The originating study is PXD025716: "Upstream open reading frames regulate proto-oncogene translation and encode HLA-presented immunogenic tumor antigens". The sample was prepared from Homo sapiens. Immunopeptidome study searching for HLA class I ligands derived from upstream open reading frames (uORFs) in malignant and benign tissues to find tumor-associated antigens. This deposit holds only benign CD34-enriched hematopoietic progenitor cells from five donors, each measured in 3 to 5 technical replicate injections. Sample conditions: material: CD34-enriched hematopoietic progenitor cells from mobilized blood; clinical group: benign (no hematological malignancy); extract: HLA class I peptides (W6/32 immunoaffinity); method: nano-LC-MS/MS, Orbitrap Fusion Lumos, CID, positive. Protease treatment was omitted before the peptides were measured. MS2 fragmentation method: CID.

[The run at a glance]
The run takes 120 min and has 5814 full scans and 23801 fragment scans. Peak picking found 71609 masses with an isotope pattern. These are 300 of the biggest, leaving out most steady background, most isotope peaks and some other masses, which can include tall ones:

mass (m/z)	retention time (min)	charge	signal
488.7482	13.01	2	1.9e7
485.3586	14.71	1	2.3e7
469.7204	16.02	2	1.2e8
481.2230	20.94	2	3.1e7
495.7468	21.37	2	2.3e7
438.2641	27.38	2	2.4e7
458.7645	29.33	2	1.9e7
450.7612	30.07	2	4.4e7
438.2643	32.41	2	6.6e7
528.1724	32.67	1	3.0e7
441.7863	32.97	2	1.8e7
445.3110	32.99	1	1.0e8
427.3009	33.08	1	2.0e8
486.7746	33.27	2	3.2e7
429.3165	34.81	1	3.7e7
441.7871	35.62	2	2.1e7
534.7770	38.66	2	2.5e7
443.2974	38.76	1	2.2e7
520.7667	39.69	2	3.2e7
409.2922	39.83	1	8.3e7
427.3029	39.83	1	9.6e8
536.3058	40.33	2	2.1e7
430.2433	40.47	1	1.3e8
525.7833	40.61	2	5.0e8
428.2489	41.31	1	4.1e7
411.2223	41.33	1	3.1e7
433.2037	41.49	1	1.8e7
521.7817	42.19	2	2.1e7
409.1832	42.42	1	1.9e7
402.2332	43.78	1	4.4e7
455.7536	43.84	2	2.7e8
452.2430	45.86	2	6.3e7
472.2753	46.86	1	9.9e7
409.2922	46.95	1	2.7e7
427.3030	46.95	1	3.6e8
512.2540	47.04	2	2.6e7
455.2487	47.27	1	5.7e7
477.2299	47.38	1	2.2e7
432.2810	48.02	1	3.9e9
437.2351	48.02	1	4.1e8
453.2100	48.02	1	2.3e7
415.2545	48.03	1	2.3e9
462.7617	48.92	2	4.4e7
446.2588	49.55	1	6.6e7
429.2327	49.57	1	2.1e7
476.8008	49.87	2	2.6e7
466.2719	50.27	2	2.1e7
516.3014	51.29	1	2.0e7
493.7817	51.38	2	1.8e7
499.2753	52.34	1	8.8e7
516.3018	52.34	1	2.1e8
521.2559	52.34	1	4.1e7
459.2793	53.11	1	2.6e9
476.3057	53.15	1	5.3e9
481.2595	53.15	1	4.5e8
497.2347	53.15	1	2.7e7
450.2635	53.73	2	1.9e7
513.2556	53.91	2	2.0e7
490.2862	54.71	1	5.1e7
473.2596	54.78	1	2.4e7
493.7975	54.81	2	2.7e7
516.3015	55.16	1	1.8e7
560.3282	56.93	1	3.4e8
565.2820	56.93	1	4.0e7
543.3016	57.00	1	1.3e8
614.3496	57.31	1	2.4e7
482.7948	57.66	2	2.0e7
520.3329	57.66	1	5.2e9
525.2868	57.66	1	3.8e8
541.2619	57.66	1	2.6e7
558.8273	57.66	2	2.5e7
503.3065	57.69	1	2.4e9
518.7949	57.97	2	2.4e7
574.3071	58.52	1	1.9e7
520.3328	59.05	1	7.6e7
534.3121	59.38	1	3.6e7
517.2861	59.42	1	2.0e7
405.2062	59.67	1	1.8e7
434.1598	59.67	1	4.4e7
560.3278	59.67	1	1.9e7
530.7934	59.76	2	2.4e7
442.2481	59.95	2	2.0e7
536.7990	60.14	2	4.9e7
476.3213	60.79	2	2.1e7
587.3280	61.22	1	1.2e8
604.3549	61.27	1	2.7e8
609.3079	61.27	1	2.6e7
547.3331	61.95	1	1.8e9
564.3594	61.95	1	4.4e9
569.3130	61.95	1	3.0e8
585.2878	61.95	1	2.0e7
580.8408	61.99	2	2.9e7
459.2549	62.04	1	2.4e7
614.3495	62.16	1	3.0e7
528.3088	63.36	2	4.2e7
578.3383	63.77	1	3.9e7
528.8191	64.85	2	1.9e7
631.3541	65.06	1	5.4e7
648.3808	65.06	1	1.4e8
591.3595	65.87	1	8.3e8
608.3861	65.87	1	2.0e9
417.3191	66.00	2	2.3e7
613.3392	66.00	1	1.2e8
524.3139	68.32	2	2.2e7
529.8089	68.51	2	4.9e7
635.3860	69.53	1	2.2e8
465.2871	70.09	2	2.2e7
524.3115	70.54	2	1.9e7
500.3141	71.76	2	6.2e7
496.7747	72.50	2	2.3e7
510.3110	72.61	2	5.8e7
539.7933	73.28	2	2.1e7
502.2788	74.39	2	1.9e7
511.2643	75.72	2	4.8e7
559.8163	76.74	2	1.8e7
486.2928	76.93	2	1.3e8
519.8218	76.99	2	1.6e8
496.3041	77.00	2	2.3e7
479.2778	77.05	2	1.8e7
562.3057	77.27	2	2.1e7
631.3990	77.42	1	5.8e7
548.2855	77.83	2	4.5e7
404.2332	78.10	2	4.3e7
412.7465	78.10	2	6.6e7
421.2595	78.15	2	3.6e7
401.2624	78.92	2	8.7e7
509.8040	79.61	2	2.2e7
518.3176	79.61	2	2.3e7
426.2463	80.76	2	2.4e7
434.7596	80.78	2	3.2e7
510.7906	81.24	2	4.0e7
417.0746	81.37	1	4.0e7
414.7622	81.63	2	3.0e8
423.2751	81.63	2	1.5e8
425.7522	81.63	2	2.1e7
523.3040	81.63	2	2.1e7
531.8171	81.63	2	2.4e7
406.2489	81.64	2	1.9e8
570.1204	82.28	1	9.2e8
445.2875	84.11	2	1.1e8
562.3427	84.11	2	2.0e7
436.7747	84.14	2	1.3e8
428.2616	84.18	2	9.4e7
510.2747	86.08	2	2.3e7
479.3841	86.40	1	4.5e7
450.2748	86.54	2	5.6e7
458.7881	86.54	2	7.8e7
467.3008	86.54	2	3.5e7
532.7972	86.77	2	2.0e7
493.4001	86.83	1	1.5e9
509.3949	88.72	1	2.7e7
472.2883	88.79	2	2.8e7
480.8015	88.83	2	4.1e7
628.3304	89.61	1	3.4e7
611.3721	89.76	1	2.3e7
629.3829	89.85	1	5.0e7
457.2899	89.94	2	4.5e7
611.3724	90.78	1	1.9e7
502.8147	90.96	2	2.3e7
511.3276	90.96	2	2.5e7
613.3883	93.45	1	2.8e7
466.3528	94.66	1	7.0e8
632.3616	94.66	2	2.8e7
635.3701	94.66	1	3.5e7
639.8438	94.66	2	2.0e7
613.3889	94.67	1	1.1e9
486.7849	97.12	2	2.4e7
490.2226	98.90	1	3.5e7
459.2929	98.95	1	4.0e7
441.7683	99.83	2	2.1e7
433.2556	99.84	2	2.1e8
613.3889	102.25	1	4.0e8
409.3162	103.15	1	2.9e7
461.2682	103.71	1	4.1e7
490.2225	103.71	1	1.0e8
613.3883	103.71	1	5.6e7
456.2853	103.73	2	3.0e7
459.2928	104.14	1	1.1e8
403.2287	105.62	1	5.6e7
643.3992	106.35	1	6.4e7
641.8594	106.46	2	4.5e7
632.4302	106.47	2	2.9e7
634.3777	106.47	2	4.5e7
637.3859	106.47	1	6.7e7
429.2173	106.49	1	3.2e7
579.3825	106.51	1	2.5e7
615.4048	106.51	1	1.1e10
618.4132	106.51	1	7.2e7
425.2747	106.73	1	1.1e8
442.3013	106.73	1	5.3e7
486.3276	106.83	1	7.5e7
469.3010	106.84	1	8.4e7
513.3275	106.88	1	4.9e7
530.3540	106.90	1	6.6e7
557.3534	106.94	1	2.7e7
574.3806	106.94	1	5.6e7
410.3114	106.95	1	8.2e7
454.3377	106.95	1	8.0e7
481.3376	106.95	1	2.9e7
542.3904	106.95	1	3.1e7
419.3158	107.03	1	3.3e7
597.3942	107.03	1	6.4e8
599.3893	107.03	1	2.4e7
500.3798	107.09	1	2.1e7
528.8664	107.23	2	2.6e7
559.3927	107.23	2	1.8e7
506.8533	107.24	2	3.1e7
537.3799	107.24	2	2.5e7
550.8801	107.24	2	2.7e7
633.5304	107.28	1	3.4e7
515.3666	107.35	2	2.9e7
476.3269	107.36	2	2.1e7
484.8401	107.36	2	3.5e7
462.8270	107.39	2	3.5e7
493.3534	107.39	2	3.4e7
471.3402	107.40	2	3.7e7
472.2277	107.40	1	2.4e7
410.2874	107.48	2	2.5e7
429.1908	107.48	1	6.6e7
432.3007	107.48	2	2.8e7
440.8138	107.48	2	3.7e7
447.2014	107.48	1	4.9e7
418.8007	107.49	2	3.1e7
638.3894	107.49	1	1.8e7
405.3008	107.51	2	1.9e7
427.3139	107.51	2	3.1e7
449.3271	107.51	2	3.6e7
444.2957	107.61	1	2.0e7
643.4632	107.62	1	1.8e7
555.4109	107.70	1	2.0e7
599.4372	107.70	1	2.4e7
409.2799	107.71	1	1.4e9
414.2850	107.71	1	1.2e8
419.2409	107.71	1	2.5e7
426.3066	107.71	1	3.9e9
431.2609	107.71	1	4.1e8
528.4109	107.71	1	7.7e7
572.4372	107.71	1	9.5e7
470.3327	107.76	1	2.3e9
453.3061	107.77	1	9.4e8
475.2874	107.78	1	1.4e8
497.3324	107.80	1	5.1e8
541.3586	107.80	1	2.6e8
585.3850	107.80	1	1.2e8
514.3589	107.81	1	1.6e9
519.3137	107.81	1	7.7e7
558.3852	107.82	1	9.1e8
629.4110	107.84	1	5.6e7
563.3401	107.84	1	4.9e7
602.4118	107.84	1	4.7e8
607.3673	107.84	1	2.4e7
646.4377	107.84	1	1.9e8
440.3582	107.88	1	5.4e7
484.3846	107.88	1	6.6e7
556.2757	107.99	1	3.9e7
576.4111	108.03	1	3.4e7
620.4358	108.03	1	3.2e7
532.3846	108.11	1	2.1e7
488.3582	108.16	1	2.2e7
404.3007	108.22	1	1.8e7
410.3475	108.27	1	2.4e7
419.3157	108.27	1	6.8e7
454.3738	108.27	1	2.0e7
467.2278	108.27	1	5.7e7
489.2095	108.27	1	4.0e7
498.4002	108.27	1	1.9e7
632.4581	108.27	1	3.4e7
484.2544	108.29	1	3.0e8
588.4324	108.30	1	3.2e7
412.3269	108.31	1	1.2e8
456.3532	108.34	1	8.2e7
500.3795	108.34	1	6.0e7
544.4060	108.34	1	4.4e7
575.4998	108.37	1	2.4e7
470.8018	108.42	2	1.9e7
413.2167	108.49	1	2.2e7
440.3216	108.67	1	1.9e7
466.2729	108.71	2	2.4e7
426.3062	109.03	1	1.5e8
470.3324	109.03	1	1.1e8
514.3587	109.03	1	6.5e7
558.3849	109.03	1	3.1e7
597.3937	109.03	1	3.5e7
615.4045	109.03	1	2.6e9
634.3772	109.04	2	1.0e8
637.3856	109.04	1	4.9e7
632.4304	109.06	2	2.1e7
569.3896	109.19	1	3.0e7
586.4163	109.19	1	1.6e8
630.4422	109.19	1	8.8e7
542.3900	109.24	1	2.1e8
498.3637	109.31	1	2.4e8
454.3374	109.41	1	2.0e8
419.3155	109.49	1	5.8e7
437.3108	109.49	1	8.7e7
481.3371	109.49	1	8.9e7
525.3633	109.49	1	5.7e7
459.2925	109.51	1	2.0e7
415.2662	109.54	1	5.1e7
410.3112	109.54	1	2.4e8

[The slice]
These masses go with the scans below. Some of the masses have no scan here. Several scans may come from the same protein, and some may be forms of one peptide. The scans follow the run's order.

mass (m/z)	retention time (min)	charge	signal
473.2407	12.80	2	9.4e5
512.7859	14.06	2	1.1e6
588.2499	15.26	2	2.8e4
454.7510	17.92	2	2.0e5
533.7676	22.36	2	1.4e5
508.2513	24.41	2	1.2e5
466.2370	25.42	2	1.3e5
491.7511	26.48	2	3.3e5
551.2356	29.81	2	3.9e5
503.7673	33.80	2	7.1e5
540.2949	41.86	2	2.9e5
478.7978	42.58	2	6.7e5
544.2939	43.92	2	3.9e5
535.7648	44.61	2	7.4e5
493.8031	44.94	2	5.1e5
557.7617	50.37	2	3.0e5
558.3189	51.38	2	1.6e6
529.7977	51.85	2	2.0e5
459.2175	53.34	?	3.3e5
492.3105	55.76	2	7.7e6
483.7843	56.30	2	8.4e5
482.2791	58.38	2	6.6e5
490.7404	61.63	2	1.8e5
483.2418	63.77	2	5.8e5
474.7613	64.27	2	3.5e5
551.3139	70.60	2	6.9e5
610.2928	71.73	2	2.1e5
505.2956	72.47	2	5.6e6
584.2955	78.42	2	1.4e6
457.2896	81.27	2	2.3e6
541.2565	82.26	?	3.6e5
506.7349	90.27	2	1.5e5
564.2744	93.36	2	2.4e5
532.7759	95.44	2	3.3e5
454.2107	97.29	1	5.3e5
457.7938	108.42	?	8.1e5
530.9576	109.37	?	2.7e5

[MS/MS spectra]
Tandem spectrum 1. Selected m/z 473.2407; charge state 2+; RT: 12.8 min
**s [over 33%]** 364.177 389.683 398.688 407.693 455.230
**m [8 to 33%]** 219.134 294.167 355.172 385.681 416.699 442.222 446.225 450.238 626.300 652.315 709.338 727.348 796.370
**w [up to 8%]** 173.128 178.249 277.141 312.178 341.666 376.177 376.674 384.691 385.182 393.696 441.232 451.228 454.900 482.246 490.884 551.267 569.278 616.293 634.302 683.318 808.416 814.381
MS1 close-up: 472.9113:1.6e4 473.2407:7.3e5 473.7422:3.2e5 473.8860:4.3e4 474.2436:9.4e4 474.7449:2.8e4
Matches:
* HRTSSGTSL, confident, 99%
Protein: TP53-binding protein 1 (TP53BP1, Q12888)
Fragment assignments: y2 +SL (219.134) | y6 (551.267) | y7 +T (652.315) | y8 +R (808.416) | b2 +HR (294.167) | b4 +TS (482.246) | b5 +S (569.278) | b6 +G (626.300) | b7 +T (727.348) | b7(2+) (364.177) | b8 +S (814.381) | b8(2+) (407.693) | y5-H2O (446.225) | y7-H2O (634.302) | b2-NH3 (277.141) | b7-H2O (709.338) | b7-H2O(2+) (355.172) | b8-H2O (796.370) | b8-H2O(2+) (398.688)

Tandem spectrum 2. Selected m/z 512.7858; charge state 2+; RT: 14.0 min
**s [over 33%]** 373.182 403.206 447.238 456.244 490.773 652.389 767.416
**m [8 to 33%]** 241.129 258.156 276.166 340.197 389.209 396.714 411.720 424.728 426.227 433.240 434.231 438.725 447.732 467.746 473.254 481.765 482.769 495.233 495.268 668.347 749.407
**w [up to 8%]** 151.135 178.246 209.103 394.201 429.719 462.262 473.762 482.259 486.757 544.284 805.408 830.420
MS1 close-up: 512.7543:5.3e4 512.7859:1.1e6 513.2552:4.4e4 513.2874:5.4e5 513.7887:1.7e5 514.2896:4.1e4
Matches:
* TRDGRVHAL, confident, 99%
Protein: Vacuolar protein sorting-associated protein 11 homolog (VPS11, Q9H270)
Fragment assignments: y3 +HAL (340.197) | y6 +GRV (652.389) | y7 +D (767.416) | y8(2+) +R (462.262) | b2 +TR (258.156) | b3 +D (373.182) | b7(2+) (411.720) | b8(2+) +A (447.238) | y7-H2O (749.407) | b2-NH3 (241.129) | b6-NH3 (668.347) | b7-NH3 (805.408) | b7-NH3(2+) (403.206) | b8-NH3(2+) (438.725) | internal-HA (209.103)

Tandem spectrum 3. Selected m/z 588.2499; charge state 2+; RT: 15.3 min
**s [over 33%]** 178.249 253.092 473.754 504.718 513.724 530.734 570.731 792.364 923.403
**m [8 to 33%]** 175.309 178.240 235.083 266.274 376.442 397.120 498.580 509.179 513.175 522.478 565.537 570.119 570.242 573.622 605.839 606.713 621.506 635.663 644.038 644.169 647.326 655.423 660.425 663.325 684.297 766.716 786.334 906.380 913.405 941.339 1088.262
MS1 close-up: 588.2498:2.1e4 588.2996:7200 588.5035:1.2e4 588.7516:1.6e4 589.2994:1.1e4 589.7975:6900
Matches:
* DHMETRQQM, confident, 99%
Protein: Tyrosine-protein kinase BAZ1B (BAZ1B, Q9UIG0)
Fragment assignments: y5 (663.325) | y6 +E (792.364) | y7 +M (923.403) | y8(2+) +H (530.734) | b2 +DH (253.092) | b4 +ME (513.175) | b8(2+) (513.724) | y7-NH3 (906.380) | b2-H2O (235.083) | b8-H2O(2+) (504.718)

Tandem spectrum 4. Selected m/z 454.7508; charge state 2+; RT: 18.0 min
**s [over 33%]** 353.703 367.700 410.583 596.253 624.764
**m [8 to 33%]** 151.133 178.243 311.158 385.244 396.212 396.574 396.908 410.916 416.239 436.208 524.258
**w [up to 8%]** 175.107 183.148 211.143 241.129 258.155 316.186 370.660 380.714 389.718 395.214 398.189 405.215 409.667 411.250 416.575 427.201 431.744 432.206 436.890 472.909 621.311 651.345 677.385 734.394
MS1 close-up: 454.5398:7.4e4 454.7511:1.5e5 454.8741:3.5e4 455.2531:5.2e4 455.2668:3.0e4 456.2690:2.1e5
Matches:
* TRHEPIGV, confident, 99%
Protein: Aldehyde dehydrogenase 1A1 (ALDH1A1, P00352) (or a close relative)
Fragment assignments: y2 +GV (175.107) | y4 +PI (385.244) | y6 +HE (651.345) | b2 +TR (258.155) | b3 +H (395.214) | b4 +E (524.258) | b5 +P (621.311) | b5(2+) (311.158) | b6 +I (734.394) | b6(2+) (367.700) | b7(2+) +G (396.212) | b2-NH3 (241.129)

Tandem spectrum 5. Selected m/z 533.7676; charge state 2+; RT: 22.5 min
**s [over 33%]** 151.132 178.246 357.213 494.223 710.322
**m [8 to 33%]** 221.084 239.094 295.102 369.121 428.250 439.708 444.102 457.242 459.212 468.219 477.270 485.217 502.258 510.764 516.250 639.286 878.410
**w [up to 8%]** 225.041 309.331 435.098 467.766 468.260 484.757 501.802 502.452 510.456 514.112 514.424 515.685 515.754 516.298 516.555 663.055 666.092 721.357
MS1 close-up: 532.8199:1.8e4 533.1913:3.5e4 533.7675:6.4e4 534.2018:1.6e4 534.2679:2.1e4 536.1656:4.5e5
Matches:
* THQGSGAAPAGI, fairly confident, 90%
Protein: Apoptosis-associated speck-like protein containing a CARD (PYCARD, Q9ULZ3)
Fragment assignments: y4 (357.213) | y5 +A (428.250) | b7 (639.286) | b8 +A (710.322) | b10 +PA (878.410) | b10(2+) (439.708) | b11(2+) +G (468.219) | b11-H2O(2+) (459.212)

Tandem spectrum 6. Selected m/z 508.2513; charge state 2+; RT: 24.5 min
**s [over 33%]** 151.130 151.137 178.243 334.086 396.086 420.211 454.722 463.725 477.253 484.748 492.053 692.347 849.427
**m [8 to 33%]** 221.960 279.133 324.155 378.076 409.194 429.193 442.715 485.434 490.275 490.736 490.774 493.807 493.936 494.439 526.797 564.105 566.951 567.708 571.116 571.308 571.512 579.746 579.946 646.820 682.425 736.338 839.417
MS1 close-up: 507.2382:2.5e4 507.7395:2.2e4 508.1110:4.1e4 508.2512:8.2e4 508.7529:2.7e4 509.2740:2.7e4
Matches:
* HRDPSVFSA, fairly confident, 95%
Protein: E3 ubiquitin-protein ligase TTC3 (TTC3, P53804)
Fragment assignments: y3 +FSA (324.155) | b3 +HRD (409.194) | b6 +PSV (692.347) | b7 +F (839.417) | b7(2+) (420.211) | b8(2+) +S (463.725) | b8-H2O(2+) (454.722)

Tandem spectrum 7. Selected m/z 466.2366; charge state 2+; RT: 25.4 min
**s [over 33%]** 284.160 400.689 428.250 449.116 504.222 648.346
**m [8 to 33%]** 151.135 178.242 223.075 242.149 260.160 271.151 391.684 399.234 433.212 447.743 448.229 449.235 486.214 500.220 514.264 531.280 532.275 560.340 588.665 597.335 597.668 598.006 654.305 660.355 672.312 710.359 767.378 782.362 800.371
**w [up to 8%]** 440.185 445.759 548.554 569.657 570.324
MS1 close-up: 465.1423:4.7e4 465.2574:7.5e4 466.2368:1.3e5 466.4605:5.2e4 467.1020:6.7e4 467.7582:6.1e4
Matches:
* ERAM[Oxidation]PAQL, fairly confident, 90%
Protein: Non-structural maintenance of chromosomes element 4 homolog A (NSMCE4A, Q9NXX6)
Fragment assignments: y2 +QL (260.160) | y4 +PA (428.250) | b4 (504.222) | b6 +PA (672.312) | b7 +Q (800.371) | b7(2+) (400.689) | y2-H2O (242.149) | b4-H2O (486.214) | b6-H2O (654.305) | b7-H2O (782.362) | b7-H2O(2+) (391.684)
Probably co-isolated: NRDNPLGM[Oxidation] (2+, m/z 466.72): y2 (223.075) | b2 (271.151) | y4 (433.212) | b4 (500.220) | b6 (710.359) | b7 (767.378)

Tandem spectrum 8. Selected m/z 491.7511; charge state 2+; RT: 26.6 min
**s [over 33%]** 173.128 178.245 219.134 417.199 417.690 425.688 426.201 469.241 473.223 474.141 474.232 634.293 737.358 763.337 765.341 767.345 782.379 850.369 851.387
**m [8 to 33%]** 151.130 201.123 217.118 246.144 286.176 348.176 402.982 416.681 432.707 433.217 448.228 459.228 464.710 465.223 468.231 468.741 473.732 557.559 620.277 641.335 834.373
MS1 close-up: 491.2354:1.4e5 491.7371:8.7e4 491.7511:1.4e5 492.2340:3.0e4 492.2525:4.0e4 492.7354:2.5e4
Matches:
* SLAEHQANL, confident, 99%
Protein: Ras/Rap GTPase-activating protein SynGAP (SYNGAP1, Q96PV0)
Fragment assignments: y2 +NL (246.144) | y7 (782.379) | y8(2+) +L (448.228) | b2 +SL (201.123) | b7 (737.358) | b8 +N (851.387) | b8(2+) (426.201) | y7-NH3 (765.341) | b8-NH3 (834.373) | b8-H2O(2+) (417.199) | b8-NH3(2+) (417.690) | a2 (173.128)
Probably co-isolated: GRYAGEESL (2+, m/z 491.23): y2 (219.134) | y3 (348.176) | b6 (634.293) | b7 (763.337) | b8 (850.369)

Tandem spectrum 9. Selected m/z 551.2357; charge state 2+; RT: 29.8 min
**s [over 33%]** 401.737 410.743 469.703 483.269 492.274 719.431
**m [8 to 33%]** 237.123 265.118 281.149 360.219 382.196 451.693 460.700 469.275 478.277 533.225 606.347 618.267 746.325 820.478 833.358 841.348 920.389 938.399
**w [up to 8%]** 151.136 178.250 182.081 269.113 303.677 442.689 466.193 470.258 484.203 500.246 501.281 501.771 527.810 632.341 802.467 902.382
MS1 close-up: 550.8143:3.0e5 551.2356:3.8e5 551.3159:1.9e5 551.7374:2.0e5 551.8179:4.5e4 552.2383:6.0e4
Matches:
* YPGYHQSSY, confident, 99%
Protein: Protein transport protein Sec24C (SEC24C, P53992)
Fragment assignments: y1 +Y (182.081) | y2 +S (269.113) | y4 +QS (484.203) | y7 +GYH (841.348) | y8 +P (938.399) | y8(2+) (469.703) | b5 (618.267) | b6 +Q (746.325) | b7 +S (833.358) | b8 +S (920.389) | b8(2+) (460.700) | y4-H2O (466.193) | b8-H2O (902.382) | b8-H2O(2+) (451.693)
Probably co-isolated: RLAQHITYV (2+, m/z 550.81): y2 (281.149) | y3 (382.196) | b5 (606.347) | y5 (632.341) | b6 (719.431) | b7 (820.478)

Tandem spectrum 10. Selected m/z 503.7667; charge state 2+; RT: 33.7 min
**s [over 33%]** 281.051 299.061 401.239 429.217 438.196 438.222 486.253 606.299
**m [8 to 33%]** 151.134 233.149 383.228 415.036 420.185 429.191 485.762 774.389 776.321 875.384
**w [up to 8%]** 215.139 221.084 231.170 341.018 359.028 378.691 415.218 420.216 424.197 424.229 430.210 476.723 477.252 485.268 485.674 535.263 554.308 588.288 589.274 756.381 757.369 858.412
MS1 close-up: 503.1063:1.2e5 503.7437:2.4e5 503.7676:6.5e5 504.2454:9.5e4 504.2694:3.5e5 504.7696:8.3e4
Matches:
* QRYSAPATL, fairly confident, 90%
Protein: PDZ and LIM domain protein 2 (PDLIM2, Q96JY6)
Fragment assignments: y2 +TL (233.149) | y4 +PA (401.239) | b4 (535.263) | b5 +A (606.299) | b7 +PA (774.389) | b8(2+) +T (438.222) | y2-H2O (215.139) | y4-H2O (383.228) | b5-H2O (588.288) | b5-NH3 (589.274) | b7-H2O (756.381) | b7-NH3 (757.369) | b7-H2O(2+) (378.691) | b8-NH3 (858.412) | b8-H2O(2+) (429.217)

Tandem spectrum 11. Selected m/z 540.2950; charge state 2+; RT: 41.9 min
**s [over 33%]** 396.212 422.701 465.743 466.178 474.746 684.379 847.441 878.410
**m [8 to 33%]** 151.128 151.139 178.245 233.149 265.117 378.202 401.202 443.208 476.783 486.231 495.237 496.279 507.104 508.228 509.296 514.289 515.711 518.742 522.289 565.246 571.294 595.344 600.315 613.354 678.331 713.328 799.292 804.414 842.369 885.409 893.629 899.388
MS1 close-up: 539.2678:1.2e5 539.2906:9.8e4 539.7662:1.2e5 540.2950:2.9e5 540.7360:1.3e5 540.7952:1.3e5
Matches:
* NRQTALYTL, confident, 98%
Protein: HEAT repeat-containing protein 1 (HEATR1, Q9H583)
Fragment assignments: y2 +TL (233.149) | y3 +Y (396.212) | y4 +L (509.296) | b5 (571.294) | b6 +L (684.379) | b7 +Y (847.441) | b8(2+) +T (474.746) | y3-H2O (378.202) | b8-H2O(2+) (465.743) | internal-YT (265.117)

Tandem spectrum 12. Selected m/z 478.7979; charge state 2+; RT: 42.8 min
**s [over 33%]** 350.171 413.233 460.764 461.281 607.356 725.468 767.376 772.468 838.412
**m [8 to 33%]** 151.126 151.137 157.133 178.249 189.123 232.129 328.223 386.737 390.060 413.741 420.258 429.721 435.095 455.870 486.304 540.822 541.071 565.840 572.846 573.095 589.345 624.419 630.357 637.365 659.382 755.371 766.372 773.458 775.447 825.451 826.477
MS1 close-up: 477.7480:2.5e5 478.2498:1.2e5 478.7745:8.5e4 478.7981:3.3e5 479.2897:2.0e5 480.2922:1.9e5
Matches:
* ALIARVTNV, confident, 99%
Protein: Apoptosis-associated speck-like protein containing a CARD (PYCARD, Q9ULZ3)
Fragment assignments: y2 +NV (232.129) | y6 (659.382) | y7 +I (772.468) | y7(2+) (386.737) | b6 (624.419) | b7 +T (725.468) | b8(2+) +N (420.258) | a2 (157.133)

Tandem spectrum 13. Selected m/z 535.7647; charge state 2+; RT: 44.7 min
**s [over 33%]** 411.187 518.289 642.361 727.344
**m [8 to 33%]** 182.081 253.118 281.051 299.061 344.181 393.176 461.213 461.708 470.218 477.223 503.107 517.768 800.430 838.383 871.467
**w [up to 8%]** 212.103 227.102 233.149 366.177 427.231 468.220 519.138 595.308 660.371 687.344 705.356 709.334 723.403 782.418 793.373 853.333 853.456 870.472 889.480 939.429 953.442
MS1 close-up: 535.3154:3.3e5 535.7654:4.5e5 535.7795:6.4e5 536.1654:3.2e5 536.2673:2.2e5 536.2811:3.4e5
Matches:
* VHEPGNGFTL, fairly confident, 90%
Protein: Corticotropin-releasing factor-binding protein (CRHBP, P24387)
Fragment assignments: y2 +TL (233.149) | y7 (705.356) | b3 +VHE (366.177) | b8 (838.383) | b9 +T (939.429) | b9(2+) (470.218) | y7-H2O (687.344) | y9-H2O (953.442) | y9-H2O(2+) (477.223) | b9-H2O(2+) (461.213) | b9-NH3(2+) (461.708)

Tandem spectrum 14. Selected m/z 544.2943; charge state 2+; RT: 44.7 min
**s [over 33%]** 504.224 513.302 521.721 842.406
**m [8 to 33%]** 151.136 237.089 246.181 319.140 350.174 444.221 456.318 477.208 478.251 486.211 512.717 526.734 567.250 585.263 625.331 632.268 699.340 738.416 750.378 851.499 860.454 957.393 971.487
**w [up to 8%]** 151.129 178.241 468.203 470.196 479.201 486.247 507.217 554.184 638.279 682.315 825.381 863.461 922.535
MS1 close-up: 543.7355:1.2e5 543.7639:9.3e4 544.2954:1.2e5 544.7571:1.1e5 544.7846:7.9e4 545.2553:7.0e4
Matches:
* PREIEILAM[Oxidation], fairly confident, 85%
* EREPLIIAM[Oxidation], doubtful, 5%
Protein: Testis-specific serine/threonine-protein kinase 1 (TSSK1B, Q9BXA7)
Fragment assignments, taking the likeliest candidate: y2 +AM[Oxidation] (237.089) | y3 +L (350.174) | b5 (625.331) | b6 +I (738.416) | b7 +L (851.499) | b8 +A (922.535)

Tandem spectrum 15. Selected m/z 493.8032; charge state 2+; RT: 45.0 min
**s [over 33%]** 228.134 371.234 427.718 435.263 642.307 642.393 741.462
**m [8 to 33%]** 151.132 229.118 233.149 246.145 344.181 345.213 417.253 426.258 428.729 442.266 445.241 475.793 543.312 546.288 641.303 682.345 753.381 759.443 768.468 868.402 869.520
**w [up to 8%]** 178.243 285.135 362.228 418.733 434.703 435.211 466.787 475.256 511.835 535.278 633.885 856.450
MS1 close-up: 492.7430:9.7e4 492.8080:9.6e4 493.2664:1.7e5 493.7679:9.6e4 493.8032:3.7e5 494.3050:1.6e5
Matches:
* RLASTLVQV, fairly confident, 90%
Protein: Rho GTPase-activating protein 30 (ARHGAP30, Q7Z6I6)
Fragment assignments: y2 +QV (246.145) | y3 +V (345.213) | b6 (642.393) | b7 +V (741.462) | b7(2+) (371.234) | b8 +Q (869.520) | b8(2+) (435.263) | y2-H2O (228.134) | y2-NH3 (229.118) | b7-H2O(2+) (362.228) | b8-H2O(2+) (426.258) | internal-TLVQ (442.266)

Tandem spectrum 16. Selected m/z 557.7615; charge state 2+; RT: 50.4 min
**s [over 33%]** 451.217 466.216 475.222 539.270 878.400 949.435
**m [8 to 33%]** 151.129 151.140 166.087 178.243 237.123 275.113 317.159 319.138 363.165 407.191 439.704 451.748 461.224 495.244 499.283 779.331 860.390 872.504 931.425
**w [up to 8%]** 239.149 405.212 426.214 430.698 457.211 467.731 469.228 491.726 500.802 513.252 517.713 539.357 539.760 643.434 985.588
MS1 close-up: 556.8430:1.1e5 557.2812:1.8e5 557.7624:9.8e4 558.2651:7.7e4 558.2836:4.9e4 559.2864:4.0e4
Matches:
* ERDSGSFVAF, fairly confident, 90%
Protein: Lamina-associated polypeptide 2, isoform alpha (TMPO, P42166)
Fragment assignments: y1 +F (166.087) | y2 +A (237.123) | b7 (779.331) | b8 +V (878.400) | b8(2+) (439.704) | b9 +A (949.435) | b9(2+) (475.222) | b8-H2O (860.390) | b8-H2O(2+) (430.698) | b9-H2O (931.425) | b9-H2O(2+) (466.216) | internal-SFVA (405.212)

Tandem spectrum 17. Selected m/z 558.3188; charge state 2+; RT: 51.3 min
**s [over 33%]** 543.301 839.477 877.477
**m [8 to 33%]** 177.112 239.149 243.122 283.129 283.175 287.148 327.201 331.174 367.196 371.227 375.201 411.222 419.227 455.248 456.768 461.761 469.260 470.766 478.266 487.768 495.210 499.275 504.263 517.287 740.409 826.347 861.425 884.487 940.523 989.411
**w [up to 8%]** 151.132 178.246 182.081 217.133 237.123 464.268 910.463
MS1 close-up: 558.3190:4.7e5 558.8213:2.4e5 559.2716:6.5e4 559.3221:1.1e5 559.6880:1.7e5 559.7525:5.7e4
Matches: unidentified

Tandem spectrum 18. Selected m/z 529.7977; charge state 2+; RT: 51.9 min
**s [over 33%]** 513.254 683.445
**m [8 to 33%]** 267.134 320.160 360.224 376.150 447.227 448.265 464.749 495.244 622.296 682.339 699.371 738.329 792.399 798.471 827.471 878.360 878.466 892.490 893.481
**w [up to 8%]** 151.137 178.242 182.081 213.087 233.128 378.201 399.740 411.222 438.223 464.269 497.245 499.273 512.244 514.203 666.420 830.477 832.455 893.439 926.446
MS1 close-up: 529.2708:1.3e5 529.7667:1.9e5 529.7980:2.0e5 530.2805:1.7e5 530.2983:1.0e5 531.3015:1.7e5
Matches:
* YPDPLIKVN, confident, 99%
Protein: Small ribosomal subunit protein eS4, X isoform (RPS4X, P62701) (or a close relative)
Fragment assignments: y3 +KVN (360.224) | y6 +PLI (683.445) | y7 +D (798.471) | y7(2+) (399.740) | y8(2+) +P (448.265) | b3 +YPD (376.150) | b6 +PLI (699.371) | b7 +K (827.471) | y6-NH3 (666.420) | a2 (233.128)

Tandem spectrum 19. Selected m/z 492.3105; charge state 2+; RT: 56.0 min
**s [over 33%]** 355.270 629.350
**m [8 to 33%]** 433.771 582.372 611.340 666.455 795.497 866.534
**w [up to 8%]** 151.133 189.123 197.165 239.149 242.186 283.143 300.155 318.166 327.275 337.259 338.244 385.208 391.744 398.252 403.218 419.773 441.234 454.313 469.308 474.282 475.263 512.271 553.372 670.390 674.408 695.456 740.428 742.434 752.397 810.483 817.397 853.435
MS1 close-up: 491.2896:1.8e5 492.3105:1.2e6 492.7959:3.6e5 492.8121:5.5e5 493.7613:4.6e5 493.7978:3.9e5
Matches:
* KILPTLEAV, confident, 99%
Protein: Interleukin enhancer-binding factor 2 (ILF2, Q12905)
Fragment assignments: y2 +AV (189.123) | y3 +E (318.166) | y6 +PTL (629.350) | y7 +L (742.434) | b2 +KI (242.186) | b3 +L (355.270) | b5 +PT (553.372) | b6 +L (666.455) | b7 +E (795.497) | b7(2+) (398.252) | b8 +A (866.534) | b8(2+) (433.771) | y3-H2O (300.155) | y6-H2O (611.340) | b3-H2O (337.259) | b3-NH3 (338.244) | a3 (327.275) | internal-PTLE (441.234) | internal-PTLEA (512.271)

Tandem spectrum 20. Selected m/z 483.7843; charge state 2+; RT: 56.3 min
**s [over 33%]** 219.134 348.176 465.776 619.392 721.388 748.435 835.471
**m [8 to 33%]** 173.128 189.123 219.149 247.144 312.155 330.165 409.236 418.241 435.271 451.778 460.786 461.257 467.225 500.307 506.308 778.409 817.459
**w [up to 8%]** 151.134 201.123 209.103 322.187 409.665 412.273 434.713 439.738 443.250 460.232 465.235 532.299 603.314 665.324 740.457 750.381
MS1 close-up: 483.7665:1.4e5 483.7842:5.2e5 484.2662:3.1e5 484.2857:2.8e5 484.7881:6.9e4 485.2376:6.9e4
Matches:
* AHIIALESI, confident, 99%
Protein: Acyl-CoA 6-desaturase (FADS2, O95864)
Fragment assignments: y2 +SI (219.134) | y3 +E (348.176) | y4 +L (461.257) | y5 +A (532.299) | b2 +AH (209.103) | b3 +I (322.187) | b4 +I (435.271) | b5 +A (506.308) | b6 +L (619.392) | b7 +E (748.435) | b8 +S (835.471) | b8(2+) (418.241) | y2-H2O (201.123) | y3-H2O (330.165) | y4-H2O (443.250) | y7-H2O (740.457) | b8-H2O (817.459) | b8-H2O(2+) (409.236)

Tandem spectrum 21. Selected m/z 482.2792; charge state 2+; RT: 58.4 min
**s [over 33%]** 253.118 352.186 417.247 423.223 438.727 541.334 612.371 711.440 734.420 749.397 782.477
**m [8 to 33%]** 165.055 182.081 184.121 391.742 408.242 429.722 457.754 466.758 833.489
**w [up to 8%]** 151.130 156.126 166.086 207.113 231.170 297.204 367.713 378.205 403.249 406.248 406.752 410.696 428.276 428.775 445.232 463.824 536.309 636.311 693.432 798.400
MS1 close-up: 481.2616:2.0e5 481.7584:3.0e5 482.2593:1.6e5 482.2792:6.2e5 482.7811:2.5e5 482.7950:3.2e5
Matches:
* IVSQIAVAY, confident, 99%
Protein: Cell division cycle protein 23 homolog (CDC23, Q9UJX2)
Fragment assignments: y1 +Y (182.081) | y2 +A (253.118) | y3 +V (352.186) | y4 +A (423.223) | y5 +I (536.309) | b5 (541.334) | b6 +A (612.371) | b7 +V (711.440) | b8 +A (782.477) | b7-H2O (693.432)

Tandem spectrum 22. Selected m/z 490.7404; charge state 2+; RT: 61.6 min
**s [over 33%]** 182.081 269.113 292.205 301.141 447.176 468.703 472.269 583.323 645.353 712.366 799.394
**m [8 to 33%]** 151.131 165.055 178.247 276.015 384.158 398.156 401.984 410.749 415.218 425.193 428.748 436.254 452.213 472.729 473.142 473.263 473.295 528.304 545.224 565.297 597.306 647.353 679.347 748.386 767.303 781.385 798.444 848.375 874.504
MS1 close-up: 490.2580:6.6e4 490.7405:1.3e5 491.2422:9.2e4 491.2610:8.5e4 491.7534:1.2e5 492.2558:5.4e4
Matches:
* LPGPAFESY, fairly confident, 95%
Protein: Kelch domain-containing protein 2 (KLHDC2, Q9Y2U9)
Fragment assignments: y1 +Y (182.081) | y2 +S (269.113) | y3 +E (398.156) | y4 +F (545.224) | b5 (436.254) | b6 +F (583.323) | b7 +E (712.366) | b8 +S (799.394) | b8-H2O (781.385)

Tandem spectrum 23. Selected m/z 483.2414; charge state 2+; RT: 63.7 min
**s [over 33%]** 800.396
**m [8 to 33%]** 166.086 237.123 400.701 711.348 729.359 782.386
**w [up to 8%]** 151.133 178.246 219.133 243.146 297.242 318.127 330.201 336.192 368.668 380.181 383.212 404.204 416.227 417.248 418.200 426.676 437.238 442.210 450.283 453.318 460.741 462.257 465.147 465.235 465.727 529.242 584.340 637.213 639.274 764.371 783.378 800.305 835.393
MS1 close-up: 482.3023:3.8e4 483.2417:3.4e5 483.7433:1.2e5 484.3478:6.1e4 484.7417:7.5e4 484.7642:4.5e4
Matches:
* NPVMSTVAF, confident, 99%
Protein: SWI/SNF complex subunit SMARCC1 (SMARCC1, Q92922) (or a close relative)
Fragment assignments: y1 +F (166.086) | y2 +A (237.123) | y3 +V (336.192) | y4 +T (437.238) | b4 (442.210) | b5 +S (529.242) | b7 +TV (729.359) | b8 +A (800.396) | b7-H2O (711.348) | b8-H2O (782.386)

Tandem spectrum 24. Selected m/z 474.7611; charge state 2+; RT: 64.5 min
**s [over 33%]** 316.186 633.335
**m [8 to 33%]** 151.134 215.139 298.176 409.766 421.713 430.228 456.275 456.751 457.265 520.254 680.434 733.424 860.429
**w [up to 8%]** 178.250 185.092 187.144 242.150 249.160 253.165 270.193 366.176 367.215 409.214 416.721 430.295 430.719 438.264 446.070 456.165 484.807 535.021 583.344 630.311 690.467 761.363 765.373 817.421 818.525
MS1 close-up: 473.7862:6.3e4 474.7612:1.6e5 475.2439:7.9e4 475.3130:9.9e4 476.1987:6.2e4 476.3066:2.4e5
Matches:
* DHIPGIPSL, confident, 99%
Protein: Ubiquitin carboxyl-terminal hydrolase 51 (USP51, Q70EK9)
Fragment assignments: y3 +PSL (316.186) | y6 +PGI (583.344) | b3 +DHI (366.176) | b5 +PG (520.254) | b6 +I (633.335) | b8 +PS (817.421) | b8(2+) (409.214) | y3-H2O (298.176) | internal-PS (185.092)

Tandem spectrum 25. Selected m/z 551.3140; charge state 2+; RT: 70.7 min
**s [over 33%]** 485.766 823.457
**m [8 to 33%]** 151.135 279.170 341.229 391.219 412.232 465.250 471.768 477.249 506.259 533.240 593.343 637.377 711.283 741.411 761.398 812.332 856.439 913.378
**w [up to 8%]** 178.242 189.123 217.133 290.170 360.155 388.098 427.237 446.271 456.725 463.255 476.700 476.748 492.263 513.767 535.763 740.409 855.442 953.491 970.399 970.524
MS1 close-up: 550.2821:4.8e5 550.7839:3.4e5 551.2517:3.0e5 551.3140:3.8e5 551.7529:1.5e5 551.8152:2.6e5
Matches:
* RLAPAQWFL, confident, 99%
Protein: Sphingosine 1-phosphate receptor 4 (S1PR4, O95977)
Fragment assignments: y2 +FL (279.170) | y3 +W (465.250) | y6 +PAQ (761.398) | b3 +RLA (341.229) | b6 +PAQ (637.377) | b7 +W (823.457) | b7(2+) (412.232) | b8 +F (970.524) | b8(2+) (485.766) | b8-NH3 (953.491) | b8-NH3(2+) (477.249)
Probably co-isolated: FPDFFTRVA (2+, m/z 550.28): y2 (189.123) | b3 (360.155) | y4 (446.271) | y5 (593.343) | y6 (740.409)

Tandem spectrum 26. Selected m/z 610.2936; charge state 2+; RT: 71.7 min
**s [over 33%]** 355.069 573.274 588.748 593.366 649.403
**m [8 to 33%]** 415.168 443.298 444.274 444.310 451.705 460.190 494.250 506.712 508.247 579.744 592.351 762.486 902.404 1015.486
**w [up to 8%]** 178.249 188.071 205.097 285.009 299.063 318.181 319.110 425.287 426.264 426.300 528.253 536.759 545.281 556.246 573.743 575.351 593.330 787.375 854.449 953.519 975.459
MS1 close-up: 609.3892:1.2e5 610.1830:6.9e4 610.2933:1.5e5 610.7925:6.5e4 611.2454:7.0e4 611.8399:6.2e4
Matches:
* FPIEYHDIW, confident, 99%
Protein: Ribonucleoside-diphosphate reductase subunit M2 (RRM2, P31350)
Fragment assignments: y1 +W (205.097) | y2 +I (318.181) | y7 (975.459) | y8(2+) +P (536.759) | b6 (787.375) | b7 +D (902.404) | b7(2+) (451.705) | b8 +I (1015.486) | b8(2+) (508.247)

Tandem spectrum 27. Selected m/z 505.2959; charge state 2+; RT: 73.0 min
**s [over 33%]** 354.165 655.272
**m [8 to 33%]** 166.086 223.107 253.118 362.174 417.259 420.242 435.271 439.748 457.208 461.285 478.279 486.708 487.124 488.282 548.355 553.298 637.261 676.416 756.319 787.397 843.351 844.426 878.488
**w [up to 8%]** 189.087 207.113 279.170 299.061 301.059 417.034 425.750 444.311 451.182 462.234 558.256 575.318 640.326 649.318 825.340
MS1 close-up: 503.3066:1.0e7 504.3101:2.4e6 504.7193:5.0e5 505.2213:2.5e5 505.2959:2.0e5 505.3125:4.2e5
Matches:
* GLYGAIFRL, confident, 99%
Protein: Sphingosine 1-phosphate receptor 4 (S1PR4, O95977)
Fragment assignments: y3 +FRL (435.271) | y4 +I (548.355) | y6 +GA (676.416) | y7(2+) +Y (420.242) | b5 (462.234) | b6 +I (575.318) | b8 +FR (878.488) | b8(2+) (439.748) | y3-H2O (417.259)

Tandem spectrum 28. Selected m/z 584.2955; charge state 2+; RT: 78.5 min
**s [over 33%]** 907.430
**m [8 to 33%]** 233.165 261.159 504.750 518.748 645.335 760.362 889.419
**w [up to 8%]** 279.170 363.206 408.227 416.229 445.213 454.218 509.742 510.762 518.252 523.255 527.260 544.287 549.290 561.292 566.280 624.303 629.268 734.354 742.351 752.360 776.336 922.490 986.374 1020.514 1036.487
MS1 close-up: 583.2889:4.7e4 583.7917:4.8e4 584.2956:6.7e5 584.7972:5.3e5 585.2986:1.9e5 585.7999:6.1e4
Matches:
* FLFDTQHFI, confident, 99%
Protein: HEAT repeat-containing protein 1 (HEATR1, Q9H583)
Fragment assignments: y2 +FI (279.170) | y3 +H (416.229) | y4 +Q (544.287) | y5 +T (645.335) | y6 +D (760.362) | y7 +F (907.430) | y7(2+) (454.218) | y8 +L (1020.514) | y8(2+) (510.762) | b2 +FL (261.159) | b3 +F (408.227) | b4 +D (523.255) | b5 +T (624.303) | b6 +Q (752.360) | b7 +H (889.419) | b7(2+) (445.213) | b8 +F (1036.487) | b8(2+) (518.748) | y4-NH3 (527.260) | y6-H2O (742.351) | b6-H2O (734.354) | b8-H2O(2+) (509.742) | a2 (233.165)

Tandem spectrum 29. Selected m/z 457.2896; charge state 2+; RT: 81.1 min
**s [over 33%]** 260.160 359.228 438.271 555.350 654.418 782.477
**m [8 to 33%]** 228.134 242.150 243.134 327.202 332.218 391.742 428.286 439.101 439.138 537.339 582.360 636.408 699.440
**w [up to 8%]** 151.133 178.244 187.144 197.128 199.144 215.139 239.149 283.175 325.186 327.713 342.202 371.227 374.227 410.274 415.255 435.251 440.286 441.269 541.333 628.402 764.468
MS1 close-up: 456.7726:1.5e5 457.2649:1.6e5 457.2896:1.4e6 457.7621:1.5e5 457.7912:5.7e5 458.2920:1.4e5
Matches:
* TLAGLVVQL, confident, 99%
Protein: SWI/SNF complex subunit SMARCC1 (SMARCC1, Q92922)
Fragment assignments: y2 +QL (260.160) | y3 +V (359.228) | y6 +GLV (628.402) | y7 +A (699.440) | b2 +TL (215.139) | b6 (555.350) | b7 +V (654.418) | b8 +Q (782.477) | y2-H2O (242.150) | y2-NH3 (243.134) | y3-NH3 (342.202) | y4-H2O (440.286) | y4-NH3 (441.269) | b2-H2O (197.128) | b4-H2O (325.186) | b5-H2O (438.271) | b6-H2O (537.339) | b7-H2O (636.408) | b8-H2O (764.468) | a2 (187.144) | internal-VV (199.144) | internal-VQ (228.134) | internal-VVQ (327.202)

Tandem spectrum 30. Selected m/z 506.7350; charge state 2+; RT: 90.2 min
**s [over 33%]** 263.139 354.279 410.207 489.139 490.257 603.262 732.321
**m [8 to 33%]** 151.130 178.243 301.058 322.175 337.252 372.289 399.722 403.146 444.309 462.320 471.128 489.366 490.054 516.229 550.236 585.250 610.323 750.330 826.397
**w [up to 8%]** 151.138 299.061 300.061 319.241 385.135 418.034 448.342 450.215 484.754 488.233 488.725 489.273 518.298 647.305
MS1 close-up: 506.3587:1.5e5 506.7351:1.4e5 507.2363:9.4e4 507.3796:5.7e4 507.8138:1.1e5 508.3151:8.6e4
Matches:
* DASELSFPF, confident, 99%
Protein: Lamina-associated polypeptide 2, isoform alpha (TMPO, P42166)
Fragment assignments: y2 +PF (263.139) | y3 +F (410.207) | y5 +LS (610.323) | y7 +SE (826.397) | b4 (403.146) | b5 +L (516.229) | b6 +S (603.262) | b7 +F (750.330) | b4-H2O (385.135) | b6-H2O (585.250) | b7-H2O (732.321) | a5 (488.233)

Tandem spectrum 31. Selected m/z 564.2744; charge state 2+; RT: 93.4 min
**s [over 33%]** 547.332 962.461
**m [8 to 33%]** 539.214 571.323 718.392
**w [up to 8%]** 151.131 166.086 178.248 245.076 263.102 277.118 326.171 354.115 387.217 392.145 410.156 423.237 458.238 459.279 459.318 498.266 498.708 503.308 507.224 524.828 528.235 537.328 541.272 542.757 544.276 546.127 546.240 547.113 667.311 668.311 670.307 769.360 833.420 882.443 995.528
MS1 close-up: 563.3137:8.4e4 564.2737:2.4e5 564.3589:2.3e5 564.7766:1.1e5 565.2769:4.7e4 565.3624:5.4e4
Matches:
* VPNFIFDEF, confident, 99%
Protein: WASH complex subunit 5 (WASHC5, Q12768)
Fragment assignments: y1 +F (166.086) | y3 +DE (410.156) | y5 +IF (670.307) | b4 (458.238) | b5 +I (571.323) | b6 +F (718.392) | b7 +D (833.420) | b8 +E (962.461) | y2-H2O (277.118) | y3-H2O (392.145) | y4-H2O (539.214)

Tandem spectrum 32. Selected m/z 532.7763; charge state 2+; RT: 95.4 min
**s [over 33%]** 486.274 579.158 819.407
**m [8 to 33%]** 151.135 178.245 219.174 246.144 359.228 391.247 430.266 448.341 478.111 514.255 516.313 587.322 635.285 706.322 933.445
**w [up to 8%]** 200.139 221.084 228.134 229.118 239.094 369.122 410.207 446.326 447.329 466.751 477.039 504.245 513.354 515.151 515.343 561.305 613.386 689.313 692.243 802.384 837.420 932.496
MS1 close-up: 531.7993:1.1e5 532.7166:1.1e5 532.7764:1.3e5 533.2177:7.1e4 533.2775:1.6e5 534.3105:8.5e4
Matches:
* NLFEMAINL, confident, 99%
Protein: Vacuolar protein sorting-associated protein 11 homolog (VPS11, Q9H270)
Fragment assignments: y2 +NL (246.144) | y3 +I (359.228) | y4 +A (430.266) | y5 +M (561.305) | y7 +FE (837.420) | b2 +NL (228.134) | b4 +FE (504.245) | b5 +M (635.285) | b6 +A (706.322) | b7 +I (819.407) | b8 +N (933.445) | y2-NH3 (229.118) | y8-H2O (932.496) | b7-NH3 (802.384) | a2 (200.139)

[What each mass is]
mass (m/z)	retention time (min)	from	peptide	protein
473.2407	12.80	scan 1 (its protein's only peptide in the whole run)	HRTSSGTSL	TP53BP1 (rests on one peptide)
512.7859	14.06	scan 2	TRDGRVHAL	VPS11
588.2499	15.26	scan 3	DHMETRQQM	BAZ1B
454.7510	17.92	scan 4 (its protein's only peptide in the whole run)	TRHEPIGV	ALDH1A1 (or a close relative) (rests on one peptide)
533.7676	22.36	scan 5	THQGSGAAPAGI	PYCARD
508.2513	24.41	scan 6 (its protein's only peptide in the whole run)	HRDPSVFSA	TTC3 (rests on one peptide)
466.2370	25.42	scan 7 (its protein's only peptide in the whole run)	ERAM[Oxidation]PAQL	NSMCE4A (rests on one peptide)
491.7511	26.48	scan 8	SLAEHQANL	SYNGAP1
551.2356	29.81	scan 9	YPGYHQSSY	SEC24C
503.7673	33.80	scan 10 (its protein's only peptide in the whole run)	QRYSAPATL	PDLIM2 (rests on one peptide)
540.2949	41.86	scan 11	NRQTALYTL	HEATR1
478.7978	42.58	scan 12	ALIARVTNV	PYCARD
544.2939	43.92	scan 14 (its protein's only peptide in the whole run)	PREIEILAM[Oxidation]	TSSK1B (rests on one peptide)
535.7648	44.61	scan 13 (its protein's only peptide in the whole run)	VHEPGNGFTL	CRHBP (rests on one peptide)
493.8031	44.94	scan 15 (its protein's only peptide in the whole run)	RLASTLVQV	ARHGAP30 (rests on one peptide)
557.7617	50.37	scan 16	ERDSGSFVAF	TMPO
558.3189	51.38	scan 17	unknown	-
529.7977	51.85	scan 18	YPDPLIKVN	RPS4X (or a close relative)
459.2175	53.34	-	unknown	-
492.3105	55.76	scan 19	KILPTLEAV	ILF2
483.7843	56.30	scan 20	AHIIALESI	FADS2
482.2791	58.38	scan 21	IVSQIAVAY	CDC23
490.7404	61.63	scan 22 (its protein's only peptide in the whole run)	LPGPAFESY	KLHDC2 (rests on one peptide)
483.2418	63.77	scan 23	NPVMSTVAF	SMARCC1 (or a close relative)
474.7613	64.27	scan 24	DHIPGIPSL	USP51
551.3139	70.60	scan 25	RLAPAQWFL	S1PR4
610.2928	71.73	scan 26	FPIEYHDIW	RRM2
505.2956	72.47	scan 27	GLYGAIFRL	S1PR4
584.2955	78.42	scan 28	FLFDTQHFI	HEATR1
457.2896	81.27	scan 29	TLAGLVVQL	SMARCC1
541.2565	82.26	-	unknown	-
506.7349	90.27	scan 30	DASELSFPF	TMPO
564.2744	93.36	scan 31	VPNFIFDEF	WASHC5
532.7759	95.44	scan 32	NLFEMAINL	VPS11
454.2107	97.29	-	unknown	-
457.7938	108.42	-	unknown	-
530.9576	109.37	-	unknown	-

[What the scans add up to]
- Scans 2 and 32: 2 peptides of Vacuolar protein sorting-associated protein 11 homolog (VPS11, Q9H270). These scans cover residues 344-352 and 368-376 of its 941 residues.
- Scans 5 and 12: 2 peptides of Apoptosis-associated speck-like protein containing a CARD (PYCARD, Q9ULZ3). These scans cover residues 89-100 and 121-129 of its 195 residues.
- Scans 11 and 28: 2 peptides of HEAT repeat-containing protein 1 (HEATR1, Q9H583). These scans cover residues 1666-1674 and 2003-2011 of its 2144 residues.
- Scans 16 and 30: 2 peptides of Lamina-associated polypeptide 2, isoform alpha (TMPO, P42166). These scans cover residues 439-448 and 486-494 of its 694 residues.
- Scans 23 and 29: 2 peptides of SWI/SNF complex subunit SMARCC1 (SMARCC1, Q92922). These scans cover residues 76-84 and 693-701 of its 1105 residues. 1 of the peptides could also come from a close relative.
- Scans 25 and 27: 2 peptides of Sphingosine 1-phosphate receptor 4 (S1PR4, O95977). These scans cover residues 112-120 and 221-229 of its 384 residues.